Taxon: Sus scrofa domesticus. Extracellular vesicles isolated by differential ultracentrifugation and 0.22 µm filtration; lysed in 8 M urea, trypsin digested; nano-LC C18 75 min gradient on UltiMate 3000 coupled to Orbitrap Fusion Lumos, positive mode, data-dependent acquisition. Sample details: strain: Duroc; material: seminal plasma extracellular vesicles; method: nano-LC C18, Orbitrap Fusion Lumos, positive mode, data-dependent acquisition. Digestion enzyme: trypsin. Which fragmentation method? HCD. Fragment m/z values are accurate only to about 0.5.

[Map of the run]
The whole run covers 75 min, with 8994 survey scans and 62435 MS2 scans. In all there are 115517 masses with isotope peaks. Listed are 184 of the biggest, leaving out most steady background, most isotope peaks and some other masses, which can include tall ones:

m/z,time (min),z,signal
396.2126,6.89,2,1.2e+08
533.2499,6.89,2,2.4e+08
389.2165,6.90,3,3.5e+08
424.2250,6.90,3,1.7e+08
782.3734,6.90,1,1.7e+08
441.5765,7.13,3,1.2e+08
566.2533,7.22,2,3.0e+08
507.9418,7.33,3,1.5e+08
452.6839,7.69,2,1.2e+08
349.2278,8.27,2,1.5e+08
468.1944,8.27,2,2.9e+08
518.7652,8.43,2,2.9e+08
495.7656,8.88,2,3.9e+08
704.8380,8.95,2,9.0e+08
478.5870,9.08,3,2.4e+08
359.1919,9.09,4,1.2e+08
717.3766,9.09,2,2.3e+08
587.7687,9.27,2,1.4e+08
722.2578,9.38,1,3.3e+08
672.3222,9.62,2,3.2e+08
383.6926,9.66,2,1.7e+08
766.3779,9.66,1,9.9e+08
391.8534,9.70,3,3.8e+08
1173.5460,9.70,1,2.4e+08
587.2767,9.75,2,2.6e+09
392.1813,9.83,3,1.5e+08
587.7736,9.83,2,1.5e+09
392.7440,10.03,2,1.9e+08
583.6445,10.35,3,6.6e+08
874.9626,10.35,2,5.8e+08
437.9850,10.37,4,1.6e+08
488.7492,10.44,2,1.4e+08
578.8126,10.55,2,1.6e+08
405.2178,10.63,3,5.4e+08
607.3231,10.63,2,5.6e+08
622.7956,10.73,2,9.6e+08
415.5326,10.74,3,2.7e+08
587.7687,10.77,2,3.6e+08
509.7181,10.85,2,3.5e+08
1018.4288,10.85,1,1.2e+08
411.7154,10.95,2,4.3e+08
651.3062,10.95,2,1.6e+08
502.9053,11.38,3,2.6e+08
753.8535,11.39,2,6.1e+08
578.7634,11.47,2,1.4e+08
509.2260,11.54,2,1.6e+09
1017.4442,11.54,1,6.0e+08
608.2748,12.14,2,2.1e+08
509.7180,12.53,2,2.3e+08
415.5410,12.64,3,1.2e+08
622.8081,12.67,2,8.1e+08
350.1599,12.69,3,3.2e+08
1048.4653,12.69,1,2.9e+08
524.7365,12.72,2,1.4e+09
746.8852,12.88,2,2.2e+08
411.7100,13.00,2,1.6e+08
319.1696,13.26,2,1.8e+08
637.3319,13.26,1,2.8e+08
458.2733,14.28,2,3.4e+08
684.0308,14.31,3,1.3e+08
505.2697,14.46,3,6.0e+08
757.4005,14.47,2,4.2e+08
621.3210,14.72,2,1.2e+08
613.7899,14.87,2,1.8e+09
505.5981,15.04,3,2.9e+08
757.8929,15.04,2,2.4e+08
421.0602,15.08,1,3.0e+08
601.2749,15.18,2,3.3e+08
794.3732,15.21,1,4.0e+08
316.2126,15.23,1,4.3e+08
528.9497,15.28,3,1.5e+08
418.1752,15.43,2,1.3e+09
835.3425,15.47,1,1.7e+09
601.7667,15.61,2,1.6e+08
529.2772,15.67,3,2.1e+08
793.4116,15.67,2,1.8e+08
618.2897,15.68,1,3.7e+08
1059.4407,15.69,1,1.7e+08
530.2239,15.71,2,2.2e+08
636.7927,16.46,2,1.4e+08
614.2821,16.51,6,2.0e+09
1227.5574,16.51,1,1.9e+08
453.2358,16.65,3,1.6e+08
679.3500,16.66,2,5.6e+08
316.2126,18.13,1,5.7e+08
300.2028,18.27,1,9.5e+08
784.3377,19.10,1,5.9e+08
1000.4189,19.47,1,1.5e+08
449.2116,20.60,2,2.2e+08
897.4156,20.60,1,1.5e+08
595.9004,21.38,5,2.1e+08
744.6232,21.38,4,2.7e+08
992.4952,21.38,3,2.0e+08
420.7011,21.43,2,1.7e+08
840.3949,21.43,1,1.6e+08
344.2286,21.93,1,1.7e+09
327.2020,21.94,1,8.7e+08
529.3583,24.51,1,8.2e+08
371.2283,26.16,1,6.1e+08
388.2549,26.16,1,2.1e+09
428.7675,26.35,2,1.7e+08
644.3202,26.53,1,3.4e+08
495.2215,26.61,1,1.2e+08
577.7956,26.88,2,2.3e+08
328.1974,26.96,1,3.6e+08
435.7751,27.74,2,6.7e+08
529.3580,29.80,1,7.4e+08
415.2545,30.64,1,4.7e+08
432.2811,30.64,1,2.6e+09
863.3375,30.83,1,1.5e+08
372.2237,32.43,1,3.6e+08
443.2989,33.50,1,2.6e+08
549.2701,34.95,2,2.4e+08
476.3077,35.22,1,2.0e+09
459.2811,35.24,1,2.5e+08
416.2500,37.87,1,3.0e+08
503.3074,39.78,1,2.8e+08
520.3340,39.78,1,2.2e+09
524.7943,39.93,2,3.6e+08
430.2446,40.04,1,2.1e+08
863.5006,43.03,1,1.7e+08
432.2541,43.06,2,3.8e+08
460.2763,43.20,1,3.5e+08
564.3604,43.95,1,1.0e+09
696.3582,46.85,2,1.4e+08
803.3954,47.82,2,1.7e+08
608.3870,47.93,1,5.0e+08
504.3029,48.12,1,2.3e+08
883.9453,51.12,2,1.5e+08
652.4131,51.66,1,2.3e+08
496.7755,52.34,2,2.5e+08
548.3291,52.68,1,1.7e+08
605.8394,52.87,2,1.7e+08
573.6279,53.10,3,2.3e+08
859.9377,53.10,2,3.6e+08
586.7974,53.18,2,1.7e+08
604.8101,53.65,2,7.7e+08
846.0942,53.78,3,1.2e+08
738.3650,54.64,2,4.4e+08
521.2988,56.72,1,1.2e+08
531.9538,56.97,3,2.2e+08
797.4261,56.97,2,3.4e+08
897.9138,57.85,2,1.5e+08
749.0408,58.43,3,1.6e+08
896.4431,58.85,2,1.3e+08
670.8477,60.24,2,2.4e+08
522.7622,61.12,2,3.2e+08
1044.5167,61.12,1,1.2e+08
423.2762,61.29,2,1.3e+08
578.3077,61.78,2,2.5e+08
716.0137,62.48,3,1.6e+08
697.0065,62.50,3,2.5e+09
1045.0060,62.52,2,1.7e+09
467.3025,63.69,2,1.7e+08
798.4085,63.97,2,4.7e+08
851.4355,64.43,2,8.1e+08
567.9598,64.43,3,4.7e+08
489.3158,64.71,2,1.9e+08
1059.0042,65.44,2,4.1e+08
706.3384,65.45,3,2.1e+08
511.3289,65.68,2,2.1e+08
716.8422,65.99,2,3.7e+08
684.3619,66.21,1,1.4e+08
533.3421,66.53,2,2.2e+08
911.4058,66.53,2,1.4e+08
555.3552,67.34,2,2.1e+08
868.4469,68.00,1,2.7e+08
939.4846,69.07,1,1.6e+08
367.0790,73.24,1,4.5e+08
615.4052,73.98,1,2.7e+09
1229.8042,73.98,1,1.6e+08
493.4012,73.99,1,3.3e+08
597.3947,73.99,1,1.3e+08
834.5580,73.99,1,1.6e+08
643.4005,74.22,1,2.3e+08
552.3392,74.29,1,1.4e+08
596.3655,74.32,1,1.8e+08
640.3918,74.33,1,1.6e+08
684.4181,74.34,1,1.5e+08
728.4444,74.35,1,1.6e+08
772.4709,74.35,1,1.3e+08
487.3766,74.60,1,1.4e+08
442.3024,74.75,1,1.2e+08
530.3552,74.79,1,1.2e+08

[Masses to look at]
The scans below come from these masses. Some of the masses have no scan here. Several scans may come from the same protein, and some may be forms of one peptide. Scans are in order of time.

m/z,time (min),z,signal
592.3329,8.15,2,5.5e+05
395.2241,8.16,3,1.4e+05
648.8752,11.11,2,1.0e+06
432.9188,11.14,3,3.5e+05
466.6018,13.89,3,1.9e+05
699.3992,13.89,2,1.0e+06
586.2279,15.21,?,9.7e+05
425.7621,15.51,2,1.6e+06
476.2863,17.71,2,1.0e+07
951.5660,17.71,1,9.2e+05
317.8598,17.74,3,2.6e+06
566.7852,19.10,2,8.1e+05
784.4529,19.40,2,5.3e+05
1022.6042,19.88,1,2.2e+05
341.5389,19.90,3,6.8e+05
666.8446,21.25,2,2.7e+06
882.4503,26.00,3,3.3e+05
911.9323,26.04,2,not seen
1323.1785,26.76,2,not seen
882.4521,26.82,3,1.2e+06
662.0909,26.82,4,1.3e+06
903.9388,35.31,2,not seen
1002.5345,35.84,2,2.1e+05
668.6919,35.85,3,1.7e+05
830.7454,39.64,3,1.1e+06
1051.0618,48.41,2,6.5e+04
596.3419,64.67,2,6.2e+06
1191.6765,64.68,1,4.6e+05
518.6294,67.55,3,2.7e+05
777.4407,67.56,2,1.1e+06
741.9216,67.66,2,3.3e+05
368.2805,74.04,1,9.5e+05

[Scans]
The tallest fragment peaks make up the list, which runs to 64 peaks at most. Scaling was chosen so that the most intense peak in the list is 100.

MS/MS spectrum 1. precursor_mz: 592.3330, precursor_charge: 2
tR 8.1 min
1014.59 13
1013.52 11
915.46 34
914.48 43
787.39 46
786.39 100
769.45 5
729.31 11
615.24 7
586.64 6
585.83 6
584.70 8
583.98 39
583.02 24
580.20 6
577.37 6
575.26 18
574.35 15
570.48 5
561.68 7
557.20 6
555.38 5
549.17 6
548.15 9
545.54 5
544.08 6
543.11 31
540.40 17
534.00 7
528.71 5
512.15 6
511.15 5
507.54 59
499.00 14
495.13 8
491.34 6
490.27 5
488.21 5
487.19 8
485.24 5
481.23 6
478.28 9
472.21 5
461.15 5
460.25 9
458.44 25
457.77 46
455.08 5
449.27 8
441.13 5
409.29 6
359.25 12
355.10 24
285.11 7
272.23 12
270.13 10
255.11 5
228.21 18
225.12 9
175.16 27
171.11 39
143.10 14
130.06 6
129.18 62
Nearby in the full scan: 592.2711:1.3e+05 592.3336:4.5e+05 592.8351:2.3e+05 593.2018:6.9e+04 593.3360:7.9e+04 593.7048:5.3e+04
Call: VAVKGNQQSPR [99%]
Assignments: 143.10 a2+; 171.11 b2+; 175.16 y1+; 228.21 b5++; 255.11 y2-NH3+; 270.13 b3+; 272.23 y2+; 359.25 y3+; 457.77 y8++; 487.19 y4+; 507.54 y9++; 543.11 y10++; 615.24 y5+; 729.31 y6+; 769.45 y7-NH3+; 786.39 y7+; 787.39 y7+ M+1; 914.48 y8+; 1013.52 y9+

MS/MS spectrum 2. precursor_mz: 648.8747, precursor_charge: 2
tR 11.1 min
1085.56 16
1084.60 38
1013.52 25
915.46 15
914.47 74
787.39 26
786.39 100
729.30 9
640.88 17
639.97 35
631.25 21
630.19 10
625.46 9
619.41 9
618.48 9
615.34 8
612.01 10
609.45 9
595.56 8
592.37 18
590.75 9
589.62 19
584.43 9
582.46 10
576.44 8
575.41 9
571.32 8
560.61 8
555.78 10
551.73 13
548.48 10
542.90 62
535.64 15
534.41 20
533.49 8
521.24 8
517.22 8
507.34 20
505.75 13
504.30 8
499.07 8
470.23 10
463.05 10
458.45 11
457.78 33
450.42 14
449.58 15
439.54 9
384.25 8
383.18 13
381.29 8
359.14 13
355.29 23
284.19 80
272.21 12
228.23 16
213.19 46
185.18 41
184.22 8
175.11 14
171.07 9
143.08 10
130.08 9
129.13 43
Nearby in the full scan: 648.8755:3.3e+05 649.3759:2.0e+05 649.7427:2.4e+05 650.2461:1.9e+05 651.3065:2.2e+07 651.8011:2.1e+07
Against scan 1, this peptide measures about 113.08 Da heavier. Recurring here: scan 1's y5+, y6+, y7+, y8+, y8++, y9+, y9++ and y10++. Moved by the same mass: that scan's b2+ to 284.19 (b3+ here), b3+ to 383.18 (b4+ here).
Call: LVAVKGNQQSPR [99%]
Assignments: 175.11 y1+; 185.18 a2+; 213.19 b2+; 272.21 y2+; 284.19 b3+; 355.29 a4+; 359.14 y3+; 383.18 b4+; 457.78 y8++; 470.23 y4-NH3+; 507.34 y9++; 542.90 y10++; 592.37 y11++; 615.34 y5+; 639.97 prec-H2O++; 729.30 y6+; 786.39 y7+; 787.39 y7+ M+1; 914.47 y8+; 915.46 y8+ M+1; 1013.52 y9+; 1084.60 y10+; 1085.56 y10+ M+1

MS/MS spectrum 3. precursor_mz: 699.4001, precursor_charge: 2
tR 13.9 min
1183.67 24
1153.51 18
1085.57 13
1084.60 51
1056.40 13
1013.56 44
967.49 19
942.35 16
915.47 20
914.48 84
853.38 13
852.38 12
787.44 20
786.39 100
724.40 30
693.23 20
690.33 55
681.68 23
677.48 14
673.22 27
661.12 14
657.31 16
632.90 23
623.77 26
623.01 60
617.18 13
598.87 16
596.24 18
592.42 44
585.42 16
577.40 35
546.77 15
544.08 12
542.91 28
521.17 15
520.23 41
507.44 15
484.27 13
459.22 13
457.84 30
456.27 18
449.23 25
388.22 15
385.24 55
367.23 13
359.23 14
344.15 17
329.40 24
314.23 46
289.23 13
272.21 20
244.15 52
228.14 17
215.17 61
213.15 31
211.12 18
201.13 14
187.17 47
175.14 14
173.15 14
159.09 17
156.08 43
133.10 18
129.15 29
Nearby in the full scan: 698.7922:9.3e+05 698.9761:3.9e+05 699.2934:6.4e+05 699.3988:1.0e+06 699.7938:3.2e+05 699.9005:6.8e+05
Compared with scan 2, the neutral mass is about 101.05 Da heavier. Shared peaks include scan 2's y7+, y8+, y8++, y9+, y9++, y10+, y10++ and y11++. Moved by the same mass: scan 2's b2+ to 314.23 (b3+ here), b3+ to 385.24 (b4+ here), b4+ to 484.27 (b5+ here).
Call: TLVAVKGNQQSPR [99%]
Assignments: 175.14 y1+; 187.17 a2+; 215.17 b2+; 272.21 y2+; 314.23 b3+; 359.23 y3+; 367.23 b4-H2O+; 385.24 b4+; 456.27 a5+ or b9++; 457.84 y8++; 484.27 b5+; 507.44 y9++; 520.23 b10++; 542.91 y10++; 592.42 y11++; 690.33 prec-H2O++; 786.39 y7+; 787.44 y7+ M+1; 914.48 y8+; 915.47 y8+ M+1; 1013.56 y9+; 1084.60 y10+; 1085.57 y10+ M+1; 1183.67 y11+

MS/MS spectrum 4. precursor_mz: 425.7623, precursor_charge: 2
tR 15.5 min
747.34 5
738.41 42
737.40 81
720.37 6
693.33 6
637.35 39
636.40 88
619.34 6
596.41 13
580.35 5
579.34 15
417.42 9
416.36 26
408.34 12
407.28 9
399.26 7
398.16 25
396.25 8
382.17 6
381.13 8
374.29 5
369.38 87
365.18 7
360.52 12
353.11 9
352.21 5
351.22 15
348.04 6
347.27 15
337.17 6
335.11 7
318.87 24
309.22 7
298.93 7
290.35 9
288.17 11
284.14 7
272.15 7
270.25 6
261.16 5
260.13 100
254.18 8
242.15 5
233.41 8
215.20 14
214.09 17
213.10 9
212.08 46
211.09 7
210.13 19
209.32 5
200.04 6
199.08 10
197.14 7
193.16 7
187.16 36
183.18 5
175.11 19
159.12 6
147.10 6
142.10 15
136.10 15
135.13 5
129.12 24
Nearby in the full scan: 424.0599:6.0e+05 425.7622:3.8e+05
Call: ITGYKIR [99%]
Assignments: 136.10 imm Y; 175.11 y1+; 187.16 a2+; 197.14 b2-H2O+; 254.18 b3-H2O+; 270.25 y2-H2O+; 272.15 b3+; 288.17 y2+; 290.35 y4++; 318.87 y5++; 369.38 y6++; 416.36 y3+; 417.42 y3+ M+1; 579.34 y4+; 580.35 y4+ M+1; 619.34 y5-NH3+; 636.40 y5+; 637.35 y5+ M+1; 720.37 y6-NH3+; 737.40 y6+; 738.41 y6+ M+1

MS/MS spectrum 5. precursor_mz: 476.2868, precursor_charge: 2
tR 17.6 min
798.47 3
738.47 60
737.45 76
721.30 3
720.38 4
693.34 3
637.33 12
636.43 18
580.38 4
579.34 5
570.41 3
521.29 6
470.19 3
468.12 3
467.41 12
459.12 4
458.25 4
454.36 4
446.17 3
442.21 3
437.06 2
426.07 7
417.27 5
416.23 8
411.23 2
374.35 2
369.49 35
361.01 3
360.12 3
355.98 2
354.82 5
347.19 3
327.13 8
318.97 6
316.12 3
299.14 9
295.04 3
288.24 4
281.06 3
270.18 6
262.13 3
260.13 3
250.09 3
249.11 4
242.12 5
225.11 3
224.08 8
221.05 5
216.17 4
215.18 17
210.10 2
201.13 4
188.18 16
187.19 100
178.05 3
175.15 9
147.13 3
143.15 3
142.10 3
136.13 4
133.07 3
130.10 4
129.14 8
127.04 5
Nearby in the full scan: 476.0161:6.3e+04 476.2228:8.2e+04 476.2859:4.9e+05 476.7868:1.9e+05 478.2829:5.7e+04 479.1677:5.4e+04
Relative to scan 4, this peptide measures about 101.05 Da heavier. The peaks in common include scan 4's y1+, y3+, y4+, y5+, y6+ and y6++.
Call: TITGYKIR [99%]
Assignments: 136.13 imm Y; 175.15 y1+; 187.19 a2+; 215.18 b2+; 270.18 y2-H2O+; 299.14 b3-NH3+; 316.12 b3+; 369.49 y6++; 416.23 y3+; 467.41 prec-H2O++; 579.34 y4+; 636.43 y5+; 720.38 y6-NH3+; 737.45 y6+

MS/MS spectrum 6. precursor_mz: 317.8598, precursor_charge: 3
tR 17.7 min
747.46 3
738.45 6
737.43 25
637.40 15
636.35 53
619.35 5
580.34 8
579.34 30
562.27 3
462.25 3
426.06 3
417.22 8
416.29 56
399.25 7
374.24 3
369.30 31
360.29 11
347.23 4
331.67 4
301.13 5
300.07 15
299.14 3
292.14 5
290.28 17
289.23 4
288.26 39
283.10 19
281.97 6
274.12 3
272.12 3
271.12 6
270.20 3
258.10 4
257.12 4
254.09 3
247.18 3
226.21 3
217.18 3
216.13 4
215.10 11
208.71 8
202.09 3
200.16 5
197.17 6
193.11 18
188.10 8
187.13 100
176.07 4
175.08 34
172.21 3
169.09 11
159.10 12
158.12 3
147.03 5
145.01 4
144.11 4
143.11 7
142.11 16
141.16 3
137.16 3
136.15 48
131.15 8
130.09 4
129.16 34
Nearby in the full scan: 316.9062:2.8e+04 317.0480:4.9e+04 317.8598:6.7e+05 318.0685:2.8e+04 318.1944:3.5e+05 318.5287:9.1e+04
Same neutral mass as scan 5, at another charge and at about the same time. Shared peaks include that scan's b2+, y1+, y3+, y4+, y5+, y6+ and y6++.
Call: TITGYKIR [99%]
Assignments: 136.15 imm Y; 158.12 y1-NH3+; 175.08 y1+; 187.13 a2+ or b4++; 215.10 b2+; 270.20 y2-H2O+; 271.12 y2-NH3+; 288.26 y2+; 290.28 y4++; 360.29 y6-H2O++; 369.30 y6++; 399.25 y3-NH3+; 416.29 y3+; 417.22 y3+ M+1; 579.34 y4+; 580.34 y4+ M+1; 636.35 y5+; 637.40 y5+ M+1; 737.43 y6+; 738.45 y6+ M+1

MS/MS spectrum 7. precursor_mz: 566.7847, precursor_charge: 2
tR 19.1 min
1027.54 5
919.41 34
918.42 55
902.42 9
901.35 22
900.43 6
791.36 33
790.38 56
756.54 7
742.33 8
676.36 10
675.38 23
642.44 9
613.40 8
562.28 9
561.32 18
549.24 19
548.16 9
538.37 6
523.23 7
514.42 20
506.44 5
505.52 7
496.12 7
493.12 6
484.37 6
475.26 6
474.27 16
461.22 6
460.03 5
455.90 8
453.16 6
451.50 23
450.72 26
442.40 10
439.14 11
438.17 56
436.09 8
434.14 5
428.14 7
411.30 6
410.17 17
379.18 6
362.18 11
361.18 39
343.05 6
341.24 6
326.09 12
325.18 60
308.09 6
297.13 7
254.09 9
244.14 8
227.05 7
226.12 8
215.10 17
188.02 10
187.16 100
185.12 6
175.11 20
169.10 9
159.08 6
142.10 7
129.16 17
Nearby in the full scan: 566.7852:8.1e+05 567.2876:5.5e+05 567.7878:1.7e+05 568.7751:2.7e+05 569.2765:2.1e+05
Call: DVQDNSISVR [99%]
Assignments: 175.11 y1+; 187.16 a2+; 215.10 b2+; 325.18 b3-H2O+; 343.05 b3+; 361.18 y3+; 362.18 y3+ M+1; 450.72 y8-H2O++; 474.27 y4+; 475.26 y4+ M+1; 561.32 y5+; 562.28 y5+ M+1; 675.38 y6+; 676.36 y6+ M+1; 790.38 y7+; 791.36 y7+ M+1; 900.43 y8-H2O+; 901.35 y8-NH3+; 902.42 y8-NH3+ M+1; 918.42 y8+; 919.41 y8+ M+1

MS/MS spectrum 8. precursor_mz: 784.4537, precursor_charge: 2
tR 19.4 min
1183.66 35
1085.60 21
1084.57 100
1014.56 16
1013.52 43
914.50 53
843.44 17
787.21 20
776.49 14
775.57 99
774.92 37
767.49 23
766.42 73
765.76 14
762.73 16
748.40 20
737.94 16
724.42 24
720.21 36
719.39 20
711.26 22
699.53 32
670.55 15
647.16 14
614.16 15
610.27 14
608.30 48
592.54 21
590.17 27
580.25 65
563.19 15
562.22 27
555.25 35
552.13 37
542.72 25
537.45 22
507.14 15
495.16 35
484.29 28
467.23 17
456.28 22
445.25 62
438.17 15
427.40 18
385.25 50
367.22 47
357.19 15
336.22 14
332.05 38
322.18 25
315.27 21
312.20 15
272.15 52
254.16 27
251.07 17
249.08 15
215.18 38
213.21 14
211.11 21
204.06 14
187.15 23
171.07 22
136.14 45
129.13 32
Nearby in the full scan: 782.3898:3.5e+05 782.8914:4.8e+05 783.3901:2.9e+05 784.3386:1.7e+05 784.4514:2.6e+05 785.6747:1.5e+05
Against scan 3, the neutral mass is about 170.11 Da heavier. Recurring here: scan 3's y8+, y9+, y10+, y10++, y11+ and y11++. Moved by the same mass: that scan's b2+ to 385.25 (b4+ here), b3+ to 484.29 (b5+ here), b4+ to 555.25 (b6+ here).
Call: AVTLVAVKGNQQSPR [85%]
Assignments: 171.07 b2+; 254.16 b3-H2O+ or y2-H2O+; 272.15 y2+ or b3+; 357.19 a4+; 367.22 b4-H2O+; 385.25 b4+; 456.28 a5+; 484.29 b5+; 542.72 y10++; 555.25 b6+; 592.54 y11++; 699.53 y13++; 711.26 y6-H2O+; 775.57 prec-H2O++; 914.50 y8+; 1013.52 y9+; 1014.56 y9+ M+1; 1084.57 y10+; 1085.60 y10+ M+1; 1183.66 y11+

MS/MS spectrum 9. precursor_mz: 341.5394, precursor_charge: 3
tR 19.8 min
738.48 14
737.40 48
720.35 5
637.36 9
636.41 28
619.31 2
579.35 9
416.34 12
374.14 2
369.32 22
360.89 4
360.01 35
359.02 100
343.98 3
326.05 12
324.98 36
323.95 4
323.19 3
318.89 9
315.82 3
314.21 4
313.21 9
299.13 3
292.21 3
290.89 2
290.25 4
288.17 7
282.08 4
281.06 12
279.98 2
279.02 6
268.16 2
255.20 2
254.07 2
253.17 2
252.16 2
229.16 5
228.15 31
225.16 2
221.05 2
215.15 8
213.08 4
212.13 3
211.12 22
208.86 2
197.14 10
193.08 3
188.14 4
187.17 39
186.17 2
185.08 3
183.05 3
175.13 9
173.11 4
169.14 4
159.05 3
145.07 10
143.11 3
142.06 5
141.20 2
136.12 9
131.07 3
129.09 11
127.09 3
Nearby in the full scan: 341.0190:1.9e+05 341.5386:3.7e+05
Relative to scan 5, the neutral mass is about 71.04 Da heavier. Recurring here: scan 5's y1+, y3+, y4+, y5+, y6+ and y6++.
Call: ATITGYKIR [99%]
Assignments: 136.12 imm Y; 145.07 a2+; 173.11 b2+; 175.13 y1+; 268.16 b3-H2O+; 288.17 y2+; 290.25 y4++; 318.89 y5++; 369.32 y6++; 416.34 y3+; 579.35 y4+; 636.41 y5+; 637.36 y5+ M+1; 737.40 y6+; 738.48 y6+ M+1

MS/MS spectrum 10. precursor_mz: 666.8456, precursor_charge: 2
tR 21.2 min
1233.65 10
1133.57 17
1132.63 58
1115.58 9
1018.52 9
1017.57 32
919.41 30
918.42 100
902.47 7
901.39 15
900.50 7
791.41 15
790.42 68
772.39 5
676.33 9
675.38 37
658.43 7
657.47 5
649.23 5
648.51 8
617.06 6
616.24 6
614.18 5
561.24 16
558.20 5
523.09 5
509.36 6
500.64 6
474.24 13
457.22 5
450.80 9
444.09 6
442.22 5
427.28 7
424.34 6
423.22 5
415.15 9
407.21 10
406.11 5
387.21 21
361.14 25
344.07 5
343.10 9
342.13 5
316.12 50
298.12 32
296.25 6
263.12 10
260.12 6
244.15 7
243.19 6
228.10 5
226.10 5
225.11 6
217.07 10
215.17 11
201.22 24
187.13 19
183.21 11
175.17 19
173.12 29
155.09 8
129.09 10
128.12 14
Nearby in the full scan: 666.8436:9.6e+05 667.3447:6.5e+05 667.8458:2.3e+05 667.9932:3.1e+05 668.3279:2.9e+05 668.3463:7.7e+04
Against scan 7, this peptide measures about 200.12 Da heavier. Shared peaks include scan 7's y1+, y3+, y4+, y5+, y6+, y7+ and y8+. Shifted by that mass: that scan's b2+ to 415.15 (b4+ here).
Call: VTDVQDNSISVR [99%]
Assignments: 173.12 a2+; 175.17 y1+; 183.21 b2-H2O+; 201.22 b2+; 298.12 b3-H2O+; 316.12 b3+; 361.14 y3+; 387.21 a4+; 415.15 b4+; 450.80 y8-H2O++; 457.22 y4-NH3+; 474.24 y4+; 509.36 y9++; 561.24 y5+; 657.47 y6-H2O+; 675.38 y6+; 676.33 y6+ M+1; 790.42 y7+; 791.41 y7+ M+1; 900.50 y8-H2O+; 901.39 y8-NH3+; 902.47 y8-NH3+ M+1; 918.42 y8+; 919.41 y8+ M+1; 1017.57 y9+; 1018.52 y9+ M+1; 1115.58 y10-NH3+; 1132.63 y10+; 1133.57 y10+ M+1; 1233.65 y11+

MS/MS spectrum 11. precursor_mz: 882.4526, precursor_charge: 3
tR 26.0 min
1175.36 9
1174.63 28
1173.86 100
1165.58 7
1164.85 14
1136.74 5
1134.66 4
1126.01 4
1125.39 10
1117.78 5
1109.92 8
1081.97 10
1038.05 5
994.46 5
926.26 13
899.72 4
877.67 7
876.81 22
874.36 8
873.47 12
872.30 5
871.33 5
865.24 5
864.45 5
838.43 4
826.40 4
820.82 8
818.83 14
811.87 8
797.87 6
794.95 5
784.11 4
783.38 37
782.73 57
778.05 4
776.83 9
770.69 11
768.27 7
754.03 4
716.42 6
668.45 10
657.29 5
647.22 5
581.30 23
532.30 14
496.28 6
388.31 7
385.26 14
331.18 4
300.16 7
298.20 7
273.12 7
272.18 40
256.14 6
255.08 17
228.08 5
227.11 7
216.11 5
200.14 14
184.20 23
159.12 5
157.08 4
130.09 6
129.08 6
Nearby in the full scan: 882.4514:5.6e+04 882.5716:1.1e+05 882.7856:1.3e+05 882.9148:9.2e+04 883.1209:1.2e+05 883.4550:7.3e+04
Call: WLPSSSHVTGYRVTTTPKN[+0.9840]GSGPSK [95%]
Assignments: 129.08 y1-H2O+; 216.11 y2-H2O+; 272.18 a2+; 300.16 b2+; 331.18 y3+; 532.30 y6+; 647.22 y7+; 782.73 y23+++; 926.26 y18++; 994.46 y19++; 1038.05 y20++; 1081.97 y21++; 1125.39 y22++; 1164.85 y23-H2O++; 1173.86 y23++; 1175.36 y12+

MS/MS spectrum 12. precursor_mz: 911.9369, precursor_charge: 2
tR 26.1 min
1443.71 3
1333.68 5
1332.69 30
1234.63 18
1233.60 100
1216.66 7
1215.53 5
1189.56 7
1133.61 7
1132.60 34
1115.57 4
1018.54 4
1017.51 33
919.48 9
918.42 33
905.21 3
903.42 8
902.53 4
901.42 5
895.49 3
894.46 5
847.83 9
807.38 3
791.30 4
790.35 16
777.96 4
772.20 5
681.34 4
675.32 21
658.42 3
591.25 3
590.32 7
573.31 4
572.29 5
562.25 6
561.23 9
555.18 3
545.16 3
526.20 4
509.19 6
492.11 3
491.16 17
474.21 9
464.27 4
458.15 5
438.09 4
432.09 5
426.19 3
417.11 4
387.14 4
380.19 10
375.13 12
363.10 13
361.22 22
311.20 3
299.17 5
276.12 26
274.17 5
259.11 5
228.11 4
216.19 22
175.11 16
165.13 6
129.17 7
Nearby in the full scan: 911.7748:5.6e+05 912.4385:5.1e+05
Against scan 10, this peptide measures about 490.18 Da heavier. Shared peaks include that scan's y5+, y6+, y7+, y8+, y9+, y9++, y10+ and y11+.
Call: SQM[+15.9949]QVTDVQDNSISVR [99%]
Assignments: 175.11 y1+; 216.19 b2+; 274.17 y2+; 361.22 y3+; 363.10 b3+; 474.21 y4+ or b4-NH3+; 491.16 b4+; 492.11 b4+ M+1; 509.19 y9++; 561.23 y5+; 572.29 b5-H2O+; 590.32 b5+; 591.25 b5+ M+1; 675.32 y6+; 790.35 y7+; 791.30 y7+ M+1; 901.42 y8-NH3+; 902.53 y8-NH3+ M+1; 918.42 y8+; 919.48 y8+ M+1; 1017.51 y9+; 1018.54 y9+ M+1; 1115.57 y10-NH3+; 1132.60 y10+; 1133.61 y10+ M+1; 1215.53 y11-H2O+; 1216.66 y11-NH3+; 1233.60 y11+; 1234.63 y11+ M+1; 1332.69 y12+; 1333.68 y12+ M+1; 1443.71 y13-NH3+

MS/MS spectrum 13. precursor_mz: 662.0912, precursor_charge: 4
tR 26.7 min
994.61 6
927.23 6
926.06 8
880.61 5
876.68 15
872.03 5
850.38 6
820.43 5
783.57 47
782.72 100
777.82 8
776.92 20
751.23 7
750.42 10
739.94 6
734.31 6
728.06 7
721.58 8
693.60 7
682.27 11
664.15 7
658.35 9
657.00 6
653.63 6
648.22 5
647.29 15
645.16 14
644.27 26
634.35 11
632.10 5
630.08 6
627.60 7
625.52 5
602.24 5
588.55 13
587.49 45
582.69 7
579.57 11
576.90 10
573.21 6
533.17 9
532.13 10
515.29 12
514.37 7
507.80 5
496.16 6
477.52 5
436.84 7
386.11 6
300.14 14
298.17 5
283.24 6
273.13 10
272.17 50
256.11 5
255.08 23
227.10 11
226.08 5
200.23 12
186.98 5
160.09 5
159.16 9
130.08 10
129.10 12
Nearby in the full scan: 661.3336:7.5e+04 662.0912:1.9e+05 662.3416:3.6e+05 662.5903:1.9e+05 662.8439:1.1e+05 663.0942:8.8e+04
Same neutral mass as scan 11, in a different charge state. Recurring here: that scan's b2+, y7+, y18++, y19++ and y23+++.
Call: WLPSSSHVTGYRVTTTPKN[+0.9840]GSGPSK [90%]
Assignments: 129.10 y1-H2O+; 159.16 imm W; 272.17 a2+; 300.14 b2+; 436.84 y9++; 515.29 y6-NH3+; 532.13 y6+ or y15+++; 647.29 y7+; 648.22 y7+ M+1; 658.35 b6+; 721.58 y21+++; 750.42 y22+++; 782.72 y23+++; 876.68 y17++; 926.06 y18++; 994.61 y19++

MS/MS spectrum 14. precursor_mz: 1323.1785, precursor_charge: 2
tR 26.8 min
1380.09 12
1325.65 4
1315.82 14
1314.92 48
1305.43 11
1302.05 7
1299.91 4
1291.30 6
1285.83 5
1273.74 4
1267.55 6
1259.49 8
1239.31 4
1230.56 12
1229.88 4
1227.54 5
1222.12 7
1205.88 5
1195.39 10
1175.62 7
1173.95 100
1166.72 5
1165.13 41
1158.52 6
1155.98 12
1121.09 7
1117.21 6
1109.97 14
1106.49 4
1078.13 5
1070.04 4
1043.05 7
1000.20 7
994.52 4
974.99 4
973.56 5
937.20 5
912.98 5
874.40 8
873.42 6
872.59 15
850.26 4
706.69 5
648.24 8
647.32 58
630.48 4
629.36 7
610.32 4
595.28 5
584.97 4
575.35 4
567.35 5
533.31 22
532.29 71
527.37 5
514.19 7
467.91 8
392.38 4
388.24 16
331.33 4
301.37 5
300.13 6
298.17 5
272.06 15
The same neutral mass as scan 11, at another charge. Shared peaks include scan 11's b2+, y3+, y6+, y7+, y12+, y19++ and y23++.
Call: WLPSSSHVTGYRVTTTPKN[+0.9840]GSGPSK [85%]
Assignments: 272.06 a2+; 300.13 b2+; 331.33 y3+; 388.24 y4+; 514.19 y6-H2O+; 532.29 y6+; 533.31 y6+ M+1; 647.32 y7+; 648.24 y7+ M+1; 872.59 y9+; 873.42 y9+ M+1; 973.56 y10+; 994.52 y19++; 1173.95 y23++; 1175.62 y12+; 1230.56 y24++

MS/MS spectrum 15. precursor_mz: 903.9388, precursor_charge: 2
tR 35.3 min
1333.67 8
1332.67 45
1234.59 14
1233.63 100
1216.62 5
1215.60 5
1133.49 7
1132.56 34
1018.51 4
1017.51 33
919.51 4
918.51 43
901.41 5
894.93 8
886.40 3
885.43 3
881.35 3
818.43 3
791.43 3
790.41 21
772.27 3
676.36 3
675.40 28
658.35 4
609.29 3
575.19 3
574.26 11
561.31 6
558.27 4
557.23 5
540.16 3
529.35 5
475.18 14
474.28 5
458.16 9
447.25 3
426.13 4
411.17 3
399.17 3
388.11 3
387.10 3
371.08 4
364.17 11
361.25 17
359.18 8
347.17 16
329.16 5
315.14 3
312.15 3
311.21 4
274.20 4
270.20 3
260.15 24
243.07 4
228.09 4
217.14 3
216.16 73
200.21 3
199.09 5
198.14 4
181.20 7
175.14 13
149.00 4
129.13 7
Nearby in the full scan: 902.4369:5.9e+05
Compared with scan 12, this peptide measures about 16.00 Da lighter. The peaks in common include that scan's y2+, y3+, y5+, y8+, y9+, y10+, y11+ and y12+. Moved by the same mass: scan 12's b3+ to 347.17, b4+ to 475.18, b5+ to 574.26.
Call: SQMQVTDVQDNSISVR [99%]
Assignments: 175.14 y1+; 198.14 b2-H2O+; 199.09 b2-NH3+; 216.16 b2+; 274.20 y2+; 329.16 b3-H2O+; 347.17 b3+; 361.25 y3+; 447.25 a4+; 458.16 b4-NH3+; 474.28 y4+; 475.18 b4+; 557.23 b5-NH3+; 561.31 y5+; 574.26 b5+; 575.19 b5+ M+1; 675.40 y6+ or b6+; 790.41 b7+ or y7+; 894.93 prec-H2O++; 901.41 y8-NH3+; 918.51 y8+; 919.51 y8+ M+1; 1017.51 y9+; 1018.51 y9+ M+1; 1132.56 y10+; 1133.49 y10+ M+1; 1215.60 y11-H2O+; 1233.63 y11+; 1234.59 y11+ M+1; 1332.67 y12+

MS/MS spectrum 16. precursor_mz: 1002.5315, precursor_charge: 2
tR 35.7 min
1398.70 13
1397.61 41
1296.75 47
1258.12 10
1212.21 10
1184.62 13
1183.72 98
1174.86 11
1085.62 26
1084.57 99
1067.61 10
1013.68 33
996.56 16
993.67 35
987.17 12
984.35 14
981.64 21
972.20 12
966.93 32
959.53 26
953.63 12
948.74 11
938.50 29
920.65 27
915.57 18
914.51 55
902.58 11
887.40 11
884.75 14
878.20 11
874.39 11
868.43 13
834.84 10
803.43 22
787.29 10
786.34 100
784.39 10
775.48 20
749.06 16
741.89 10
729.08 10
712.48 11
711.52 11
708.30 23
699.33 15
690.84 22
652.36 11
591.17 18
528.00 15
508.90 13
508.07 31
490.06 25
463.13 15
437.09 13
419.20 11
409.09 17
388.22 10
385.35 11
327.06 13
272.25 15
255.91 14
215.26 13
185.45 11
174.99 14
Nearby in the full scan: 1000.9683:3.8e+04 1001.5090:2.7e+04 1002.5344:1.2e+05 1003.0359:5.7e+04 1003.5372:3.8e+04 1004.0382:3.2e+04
Against scan 8, this peptide measures about 436.16 Da heavier. Recurring here: that scan's y8+, y9+, y10+, y11+ and y13++. Moved by the same mass: that scan's b5+ to 920.65 (b9+ here).
Call: GSEYAVTLVAVKGNQQSPR [99%]
Assignments: 174.99 y1+; 272.25 y2+; 409.09 a4+; 419.20 b4-H2O+; 437.09 b4+; 490.06 b5-H2O+; 508.07 b5+; 508.90 b5+ M+1; 699.33 y13++; 708.30 b7+; 749.06 y14++; 784.39 y15++; 786.34 y7+; 787.29 y7+ M+1; 803.43 b8-H2O+; 902.58 b9-H2O+; 914.51 y8+; 915.57 y8+ M+1; 920.65 b9+; 993.67 prec-H2O++; 996.56 y9-NH3+; 1013.68 y9+; 1067.61 y10-NH3+; 1084.57 y10+; 1085.62 y10+ M+1; 1183.72 y11+; 1184.62 y11+ M+1; 1296.75 y12+; 1397.61 y13+; 1398.70 y13+ M+1

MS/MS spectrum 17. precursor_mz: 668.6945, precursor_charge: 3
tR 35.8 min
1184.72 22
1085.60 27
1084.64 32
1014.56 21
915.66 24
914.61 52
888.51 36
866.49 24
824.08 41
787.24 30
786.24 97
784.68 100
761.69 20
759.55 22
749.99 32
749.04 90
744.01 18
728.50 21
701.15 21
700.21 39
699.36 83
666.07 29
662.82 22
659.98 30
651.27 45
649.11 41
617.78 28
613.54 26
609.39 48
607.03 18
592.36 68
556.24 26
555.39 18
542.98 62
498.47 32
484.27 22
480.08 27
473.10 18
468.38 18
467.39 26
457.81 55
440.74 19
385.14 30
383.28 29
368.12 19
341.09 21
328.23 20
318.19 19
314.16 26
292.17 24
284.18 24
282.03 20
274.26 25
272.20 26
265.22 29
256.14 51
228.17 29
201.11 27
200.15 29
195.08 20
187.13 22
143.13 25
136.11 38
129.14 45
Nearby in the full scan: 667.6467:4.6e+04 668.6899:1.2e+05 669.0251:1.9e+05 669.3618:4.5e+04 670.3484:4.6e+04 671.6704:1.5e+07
Same neutral mass as scan 16, at another charge and at about the same time. Recurring here: that scan's y2+, y7+, y8+, y10+, y13++, y14++ and y15++.
Call: GSEYAVTLVAVKGNQQSPR [90%]
Assignments: 136.11 imm Y; 256.14 b3-H2O+; 272.20 y2+; 274.26 b3+; 457.81 y8++; 542.98 y10++; 592.36 y11++; 649.11 y12++; 662.82 prec-H2O+++; 699.36 y13++; 749.04 y14++; 759.55 b15++; 784.68 y15++; 786.24 y7+; 787.24 y7+ M+1; 914.61 y8+; 1084.64 y10+; 1085.60 y10+ M+1

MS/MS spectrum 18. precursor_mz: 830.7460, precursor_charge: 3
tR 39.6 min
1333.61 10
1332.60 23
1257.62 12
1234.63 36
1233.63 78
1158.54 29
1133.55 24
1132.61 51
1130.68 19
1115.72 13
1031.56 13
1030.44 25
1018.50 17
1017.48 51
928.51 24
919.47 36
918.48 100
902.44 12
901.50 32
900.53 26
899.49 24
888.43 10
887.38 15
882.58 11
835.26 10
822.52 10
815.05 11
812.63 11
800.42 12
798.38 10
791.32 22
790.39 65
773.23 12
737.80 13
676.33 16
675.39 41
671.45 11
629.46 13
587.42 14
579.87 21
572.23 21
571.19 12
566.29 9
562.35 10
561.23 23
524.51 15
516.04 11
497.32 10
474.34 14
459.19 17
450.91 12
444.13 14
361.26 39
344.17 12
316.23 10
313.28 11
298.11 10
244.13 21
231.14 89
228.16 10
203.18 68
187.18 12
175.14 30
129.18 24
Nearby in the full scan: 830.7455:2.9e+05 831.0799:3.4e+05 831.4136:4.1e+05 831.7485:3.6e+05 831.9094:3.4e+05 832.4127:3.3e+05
Compared with scan 15, this peptide measures about 683.35 Da heavier. Shared peaks include scan 15's y3+, y4+, y5+, y8+, y9+, y10+, y11+ and y12+. Shifted by that mass: that scan's b2+ to 899.49 (b8+ here), b3+ to 1030.44 (b9+ here), b5+ to 1257.62 (b11+ here).
Call: TEIDKPSQMQVTDVQDNSISVR [99%]
Assignments: 175.14 y1+; 203.18 a2+; 231.14 b2+; 316.23 a3+; 344.17 b3+; 361.26 y3+; 459.19 b4+; 474.34 y4+; 516.04 b9++; 561.23 y5+; 562.35 y5+ M+1; 579.87 b10++; 587.42 b5+; 629.46 b11++; 675.39 y6+; 676.33 y6+ M+1; 790.39 y7+; 791.32 y7+ M+1; 899.49 b8+; 918.48 y8+; 919.47 y8+ M+1; 1017.48 y9+; 1018.50 y9+ M+1; 1030.44 b9+; 1031.56 b9+ M+1; 1130.68 y20++; 1132.61 y10+; 1133.55 y10+ M+1; 1158.54 b10+ or b21++; 1233.63 y11+; 1234.63 y11+ M+1; 1257.62 b11+; 1332.60 y12+; 1333.61 y12+ M+1

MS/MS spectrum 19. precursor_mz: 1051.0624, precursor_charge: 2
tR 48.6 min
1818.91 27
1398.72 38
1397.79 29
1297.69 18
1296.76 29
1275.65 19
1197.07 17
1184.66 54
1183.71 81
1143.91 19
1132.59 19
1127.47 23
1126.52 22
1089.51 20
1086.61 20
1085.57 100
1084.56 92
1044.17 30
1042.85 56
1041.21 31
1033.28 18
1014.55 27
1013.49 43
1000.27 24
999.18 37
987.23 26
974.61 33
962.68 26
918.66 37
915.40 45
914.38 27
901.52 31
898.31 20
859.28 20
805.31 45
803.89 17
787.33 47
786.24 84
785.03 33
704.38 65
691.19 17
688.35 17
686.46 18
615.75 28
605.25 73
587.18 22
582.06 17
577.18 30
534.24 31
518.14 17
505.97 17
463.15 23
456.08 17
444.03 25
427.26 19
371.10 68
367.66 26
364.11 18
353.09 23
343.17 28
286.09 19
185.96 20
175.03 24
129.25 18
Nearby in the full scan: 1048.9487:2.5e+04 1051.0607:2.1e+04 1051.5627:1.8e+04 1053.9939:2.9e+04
Compared with scan 17, this peptide measures about 97.05 Da heavier. Recurring here: scan 17's y7+, y8+ and y10+. Moved by the same mass: that scan's b3+ to 371.10 (b4+ here).
Call: PGSEYAVTLVAVKGNQQSPR [99%]
Assignments: 175.03 y1+; 343.17 a4+; 353.09 b4-H2O+; 371.10 b4+; 534.24 b5+; 577.18 a6+; 587.18 b6-H2O+; 605.25 b6+; 686.46 b7-H2O+; 704.38 b7+; 786.24 y7+; 787.33 y7+ M+1; 805.31 b8+; 914.38 y8+; 915.40 b18++; 918.66 b9+; 1013.49 y9+; 1014.55 y9+ M+1; 1084.56 y10+; 1183.71 y11+; 1184.66 y11+ M+1; 1296.76 y12+; 1397.79 y13+

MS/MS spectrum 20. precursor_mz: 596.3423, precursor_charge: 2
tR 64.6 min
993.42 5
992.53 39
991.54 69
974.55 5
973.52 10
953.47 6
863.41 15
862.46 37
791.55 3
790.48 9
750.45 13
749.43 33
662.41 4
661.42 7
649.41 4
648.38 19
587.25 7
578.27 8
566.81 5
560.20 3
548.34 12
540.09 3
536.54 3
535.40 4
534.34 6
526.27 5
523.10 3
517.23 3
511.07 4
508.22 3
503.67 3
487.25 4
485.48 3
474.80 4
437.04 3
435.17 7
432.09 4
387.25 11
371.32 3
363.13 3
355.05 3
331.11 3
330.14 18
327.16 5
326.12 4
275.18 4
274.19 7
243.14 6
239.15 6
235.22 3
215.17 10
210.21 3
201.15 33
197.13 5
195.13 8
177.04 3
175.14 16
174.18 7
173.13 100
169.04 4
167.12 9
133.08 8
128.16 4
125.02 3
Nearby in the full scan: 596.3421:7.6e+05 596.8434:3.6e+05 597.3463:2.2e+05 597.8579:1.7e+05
Call: SIELTNFLVR [99%]
Assignments: 173.13 a2+; 175.14 y1+; 201.15 b2+; 274.19 y2+; 330.14 b3+; 387.25 y3+; 517.23 y4-NH3+; 526.27 b5-H2O+; 534.34 y4+; 648.38 y5+; 649.41 y5+ M+1; 749.43 y6+; 750.45 y6+ M+1; 862.46 y7+; 863.41 y7+ M+1; 973.52 y8-H2O+; 991.54 y8+; 992.53 y8+ M+1

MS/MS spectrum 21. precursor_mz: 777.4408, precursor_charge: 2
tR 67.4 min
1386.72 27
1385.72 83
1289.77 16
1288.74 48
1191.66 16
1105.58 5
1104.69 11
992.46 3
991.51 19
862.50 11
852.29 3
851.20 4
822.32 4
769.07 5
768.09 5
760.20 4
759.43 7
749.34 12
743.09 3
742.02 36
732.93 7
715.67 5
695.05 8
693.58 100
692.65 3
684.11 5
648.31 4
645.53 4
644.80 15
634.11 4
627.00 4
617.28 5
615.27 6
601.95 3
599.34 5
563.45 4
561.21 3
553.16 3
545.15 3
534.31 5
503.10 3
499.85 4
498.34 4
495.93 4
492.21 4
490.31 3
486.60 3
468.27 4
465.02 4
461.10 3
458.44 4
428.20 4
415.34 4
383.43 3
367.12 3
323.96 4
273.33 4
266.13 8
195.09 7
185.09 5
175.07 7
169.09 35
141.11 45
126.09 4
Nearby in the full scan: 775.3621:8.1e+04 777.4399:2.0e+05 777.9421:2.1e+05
Compared with scan 20, the neutral mass is about 362.20 Da heavier. The peaks in common include scan 20's y1+, y4+, y5+, y6+, y7+ and y8+.
Call: APPPSIELTNFLVR [99%]
Assignments: 141.11 a2+; 169.09 b2+; 175.07 y1+; 266.13 b3+; 534.31 y4+; 644.80 y11++; 648.31 y5+; 693.58 y12++; 742.02 y13++; 749.34 y6+; 862.50 y7+; 991.51 y8+; 992.46 y8+ M+1; 1104.69 y9+; 1105.58 y9+ M+1; 1191.66 y10+; 1288.74 y11+; 1289.77 y11+ M+1; 1385.72 y12+; 1386.72 y12+ M+1

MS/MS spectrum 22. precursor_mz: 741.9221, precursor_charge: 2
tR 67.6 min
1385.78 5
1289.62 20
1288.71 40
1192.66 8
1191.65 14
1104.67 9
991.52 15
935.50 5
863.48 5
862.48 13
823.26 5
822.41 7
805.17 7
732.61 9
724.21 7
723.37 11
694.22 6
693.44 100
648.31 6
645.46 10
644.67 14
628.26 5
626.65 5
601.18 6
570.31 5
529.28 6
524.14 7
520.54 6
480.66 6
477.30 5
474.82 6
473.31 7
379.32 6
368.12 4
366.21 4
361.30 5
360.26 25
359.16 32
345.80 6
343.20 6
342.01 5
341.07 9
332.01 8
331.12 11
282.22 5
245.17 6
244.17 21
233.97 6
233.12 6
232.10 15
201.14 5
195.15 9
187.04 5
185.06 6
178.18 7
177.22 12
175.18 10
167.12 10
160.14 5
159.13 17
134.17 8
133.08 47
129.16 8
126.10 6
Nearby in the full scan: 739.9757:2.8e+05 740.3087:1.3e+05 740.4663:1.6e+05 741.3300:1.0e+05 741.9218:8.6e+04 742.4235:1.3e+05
Compared with scan 21, the neutral mass is about 71.04 Da lighter. Recurring here: scan 21's y5+, y7+, y8+, y9+, y10+, y11+, y12+ and y12++. Moved by the same mass: scan 21's b3+ to 195.15 (b2+ here).
Call: PPPSIELTNFLVR [99%]
Assignments: 167.12 a2+; 175.18 y1+; 177.22 b2-H2O+; 195.15 b2+; 366.21 y6-H2O++; 379.32 b4+; 648.31 y5+; 693.44 y12++; 862.48 y7+; 863.48 y7+ M+1; 991.52 y8+; 1104.67 y9+; 1191.65 y10+; 1288.71 y11+; 1289.62 y11+ M+1; 1385.78 y12+

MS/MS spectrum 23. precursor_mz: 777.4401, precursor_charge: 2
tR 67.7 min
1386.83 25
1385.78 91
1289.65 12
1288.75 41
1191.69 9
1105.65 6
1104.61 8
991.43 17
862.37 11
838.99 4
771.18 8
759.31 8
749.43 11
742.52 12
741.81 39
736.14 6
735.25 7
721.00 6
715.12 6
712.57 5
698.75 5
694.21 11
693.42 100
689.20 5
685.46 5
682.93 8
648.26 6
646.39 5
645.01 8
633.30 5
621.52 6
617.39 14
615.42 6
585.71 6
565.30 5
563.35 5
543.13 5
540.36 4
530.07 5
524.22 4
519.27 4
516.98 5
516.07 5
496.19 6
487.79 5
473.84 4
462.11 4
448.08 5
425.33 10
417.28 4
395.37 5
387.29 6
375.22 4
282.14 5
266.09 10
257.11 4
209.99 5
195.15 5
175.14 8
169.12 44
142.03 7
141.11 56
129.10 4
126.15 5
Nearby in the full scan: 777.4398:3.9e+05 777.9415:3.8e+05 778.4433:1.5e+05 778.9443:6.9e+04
The same precursor as scan 21 and at about the same time. Shared peaks include scan 21's y8+, y9+, y10+, y11+, y11++, y12+, y12++ and y13++.
Call: APPPSIELTNFLVR [99%]
Assignments: 141.11 a2+; 169.12 b2+; 175.14 y1+; 257.11 y2-NH3+; 266.09 b3+; 387.29 y3+; 563.35 b6+; 645.01 y11++; 648.26 y5+; 693.42 y12++; 741.81 y13++; 749.43 y6+; 862.37 y7+; 991.43 y8+; 1104.61 y9+; 1105.65 y9+ M+1; 1191.69 y10+; 1288.75 y11+; 1289.65 y11+ M+1; 1385.78 y12+; 1386.83 y12+ M+1

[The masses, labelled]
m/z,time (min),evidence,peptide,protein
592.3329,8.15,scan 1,VAVKGNQQSPR,FN1
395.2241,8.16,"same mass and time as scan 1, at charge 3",VAVKGNQQSPR,FN1
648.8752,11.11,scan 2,LVAVKGNQQSPR,FN1
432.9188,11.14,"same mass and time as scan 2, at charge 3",LVAVKGNQQSPR,FN1
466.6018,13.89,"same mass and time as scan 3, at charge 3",TLVAVKGNQQSPR,FN1
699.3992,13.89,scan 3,TLVAVKGNQQSPR,FN1
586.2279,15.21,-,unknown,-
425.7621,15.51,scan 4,ITGYKIR,FN1
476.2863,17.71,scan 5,TITGYKIR,FN1
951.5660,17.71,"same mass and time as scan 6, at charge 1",TITGYKIR,FN1
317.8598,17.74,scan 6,TITGYKIR,FN1
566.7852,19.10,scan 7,DVQDNSISVR,FN1
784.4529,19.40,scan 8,AVTLVAVKGNQQSPR,FN1
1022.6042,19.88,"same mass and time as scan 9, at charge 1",ATITGYKIR,FN1
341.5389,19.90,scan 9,ATITGYKIR,FN1
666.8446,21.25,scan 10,VTDVQDNSISVR,FN1
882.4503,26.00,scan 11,WLPSSSHVTGYRVTTTPKN[+0.9840]GSGPSK,FN1
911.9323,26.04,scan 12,SQM[+15.9949]QVTDVQDNSISVR,FN1
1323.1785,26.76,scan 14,WLPSSSHVTGYRVTTTPKN[+0.9840]GSGPSK,FN1
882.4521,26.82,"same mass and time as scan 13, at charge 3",WLPSSSHVTGYRVTTTPKN[+0.9840]GSGPSK,FN1
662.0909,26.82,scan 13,WLPSSSHVTGYRVTTTPKN[+0.9840]GSGPSK,FN1
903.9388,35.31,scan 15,SQMQVTDVQDNSISVR,FN1
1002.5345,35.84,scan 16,GSEYAVTLVAVKGNQQSPR,FN1
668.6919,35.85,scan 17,GSEYAVTLVAVKGNQQSPR,FN1
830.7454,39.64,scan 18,TEIDKPSQMQVTDVQDNSISVR,FN1
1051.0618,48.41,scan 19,PGSEYAVTLVAVKGNQQSPR,FN1
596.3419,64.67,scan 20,SIELTNFLVR,FN1
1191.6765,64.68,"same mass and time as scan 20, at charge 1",SIELTNFLVR,FN1
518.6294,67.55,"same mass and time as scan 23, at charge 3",APPPSIELTNFLVR,FN1
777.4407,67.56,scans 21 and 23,APPPSIELTNFLVR,FN1
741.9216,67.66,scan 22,PPPSIELTNFLVR,FN1
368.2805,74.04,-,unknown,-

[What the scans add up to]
- Scans 1, 2, 3, 4, 5, 6, 7, 8, 9, 10, 11, 12, 13, 14, 15, 16, 17, 18, 19, 20, 21, 22 and 23: 17 peptides of Fibronectin (FN1, A0A8D1VDG8). These scans cover residues 1059-1078, 1380-1393, 1475-1483 and 1632-1678 of its 2478 residues.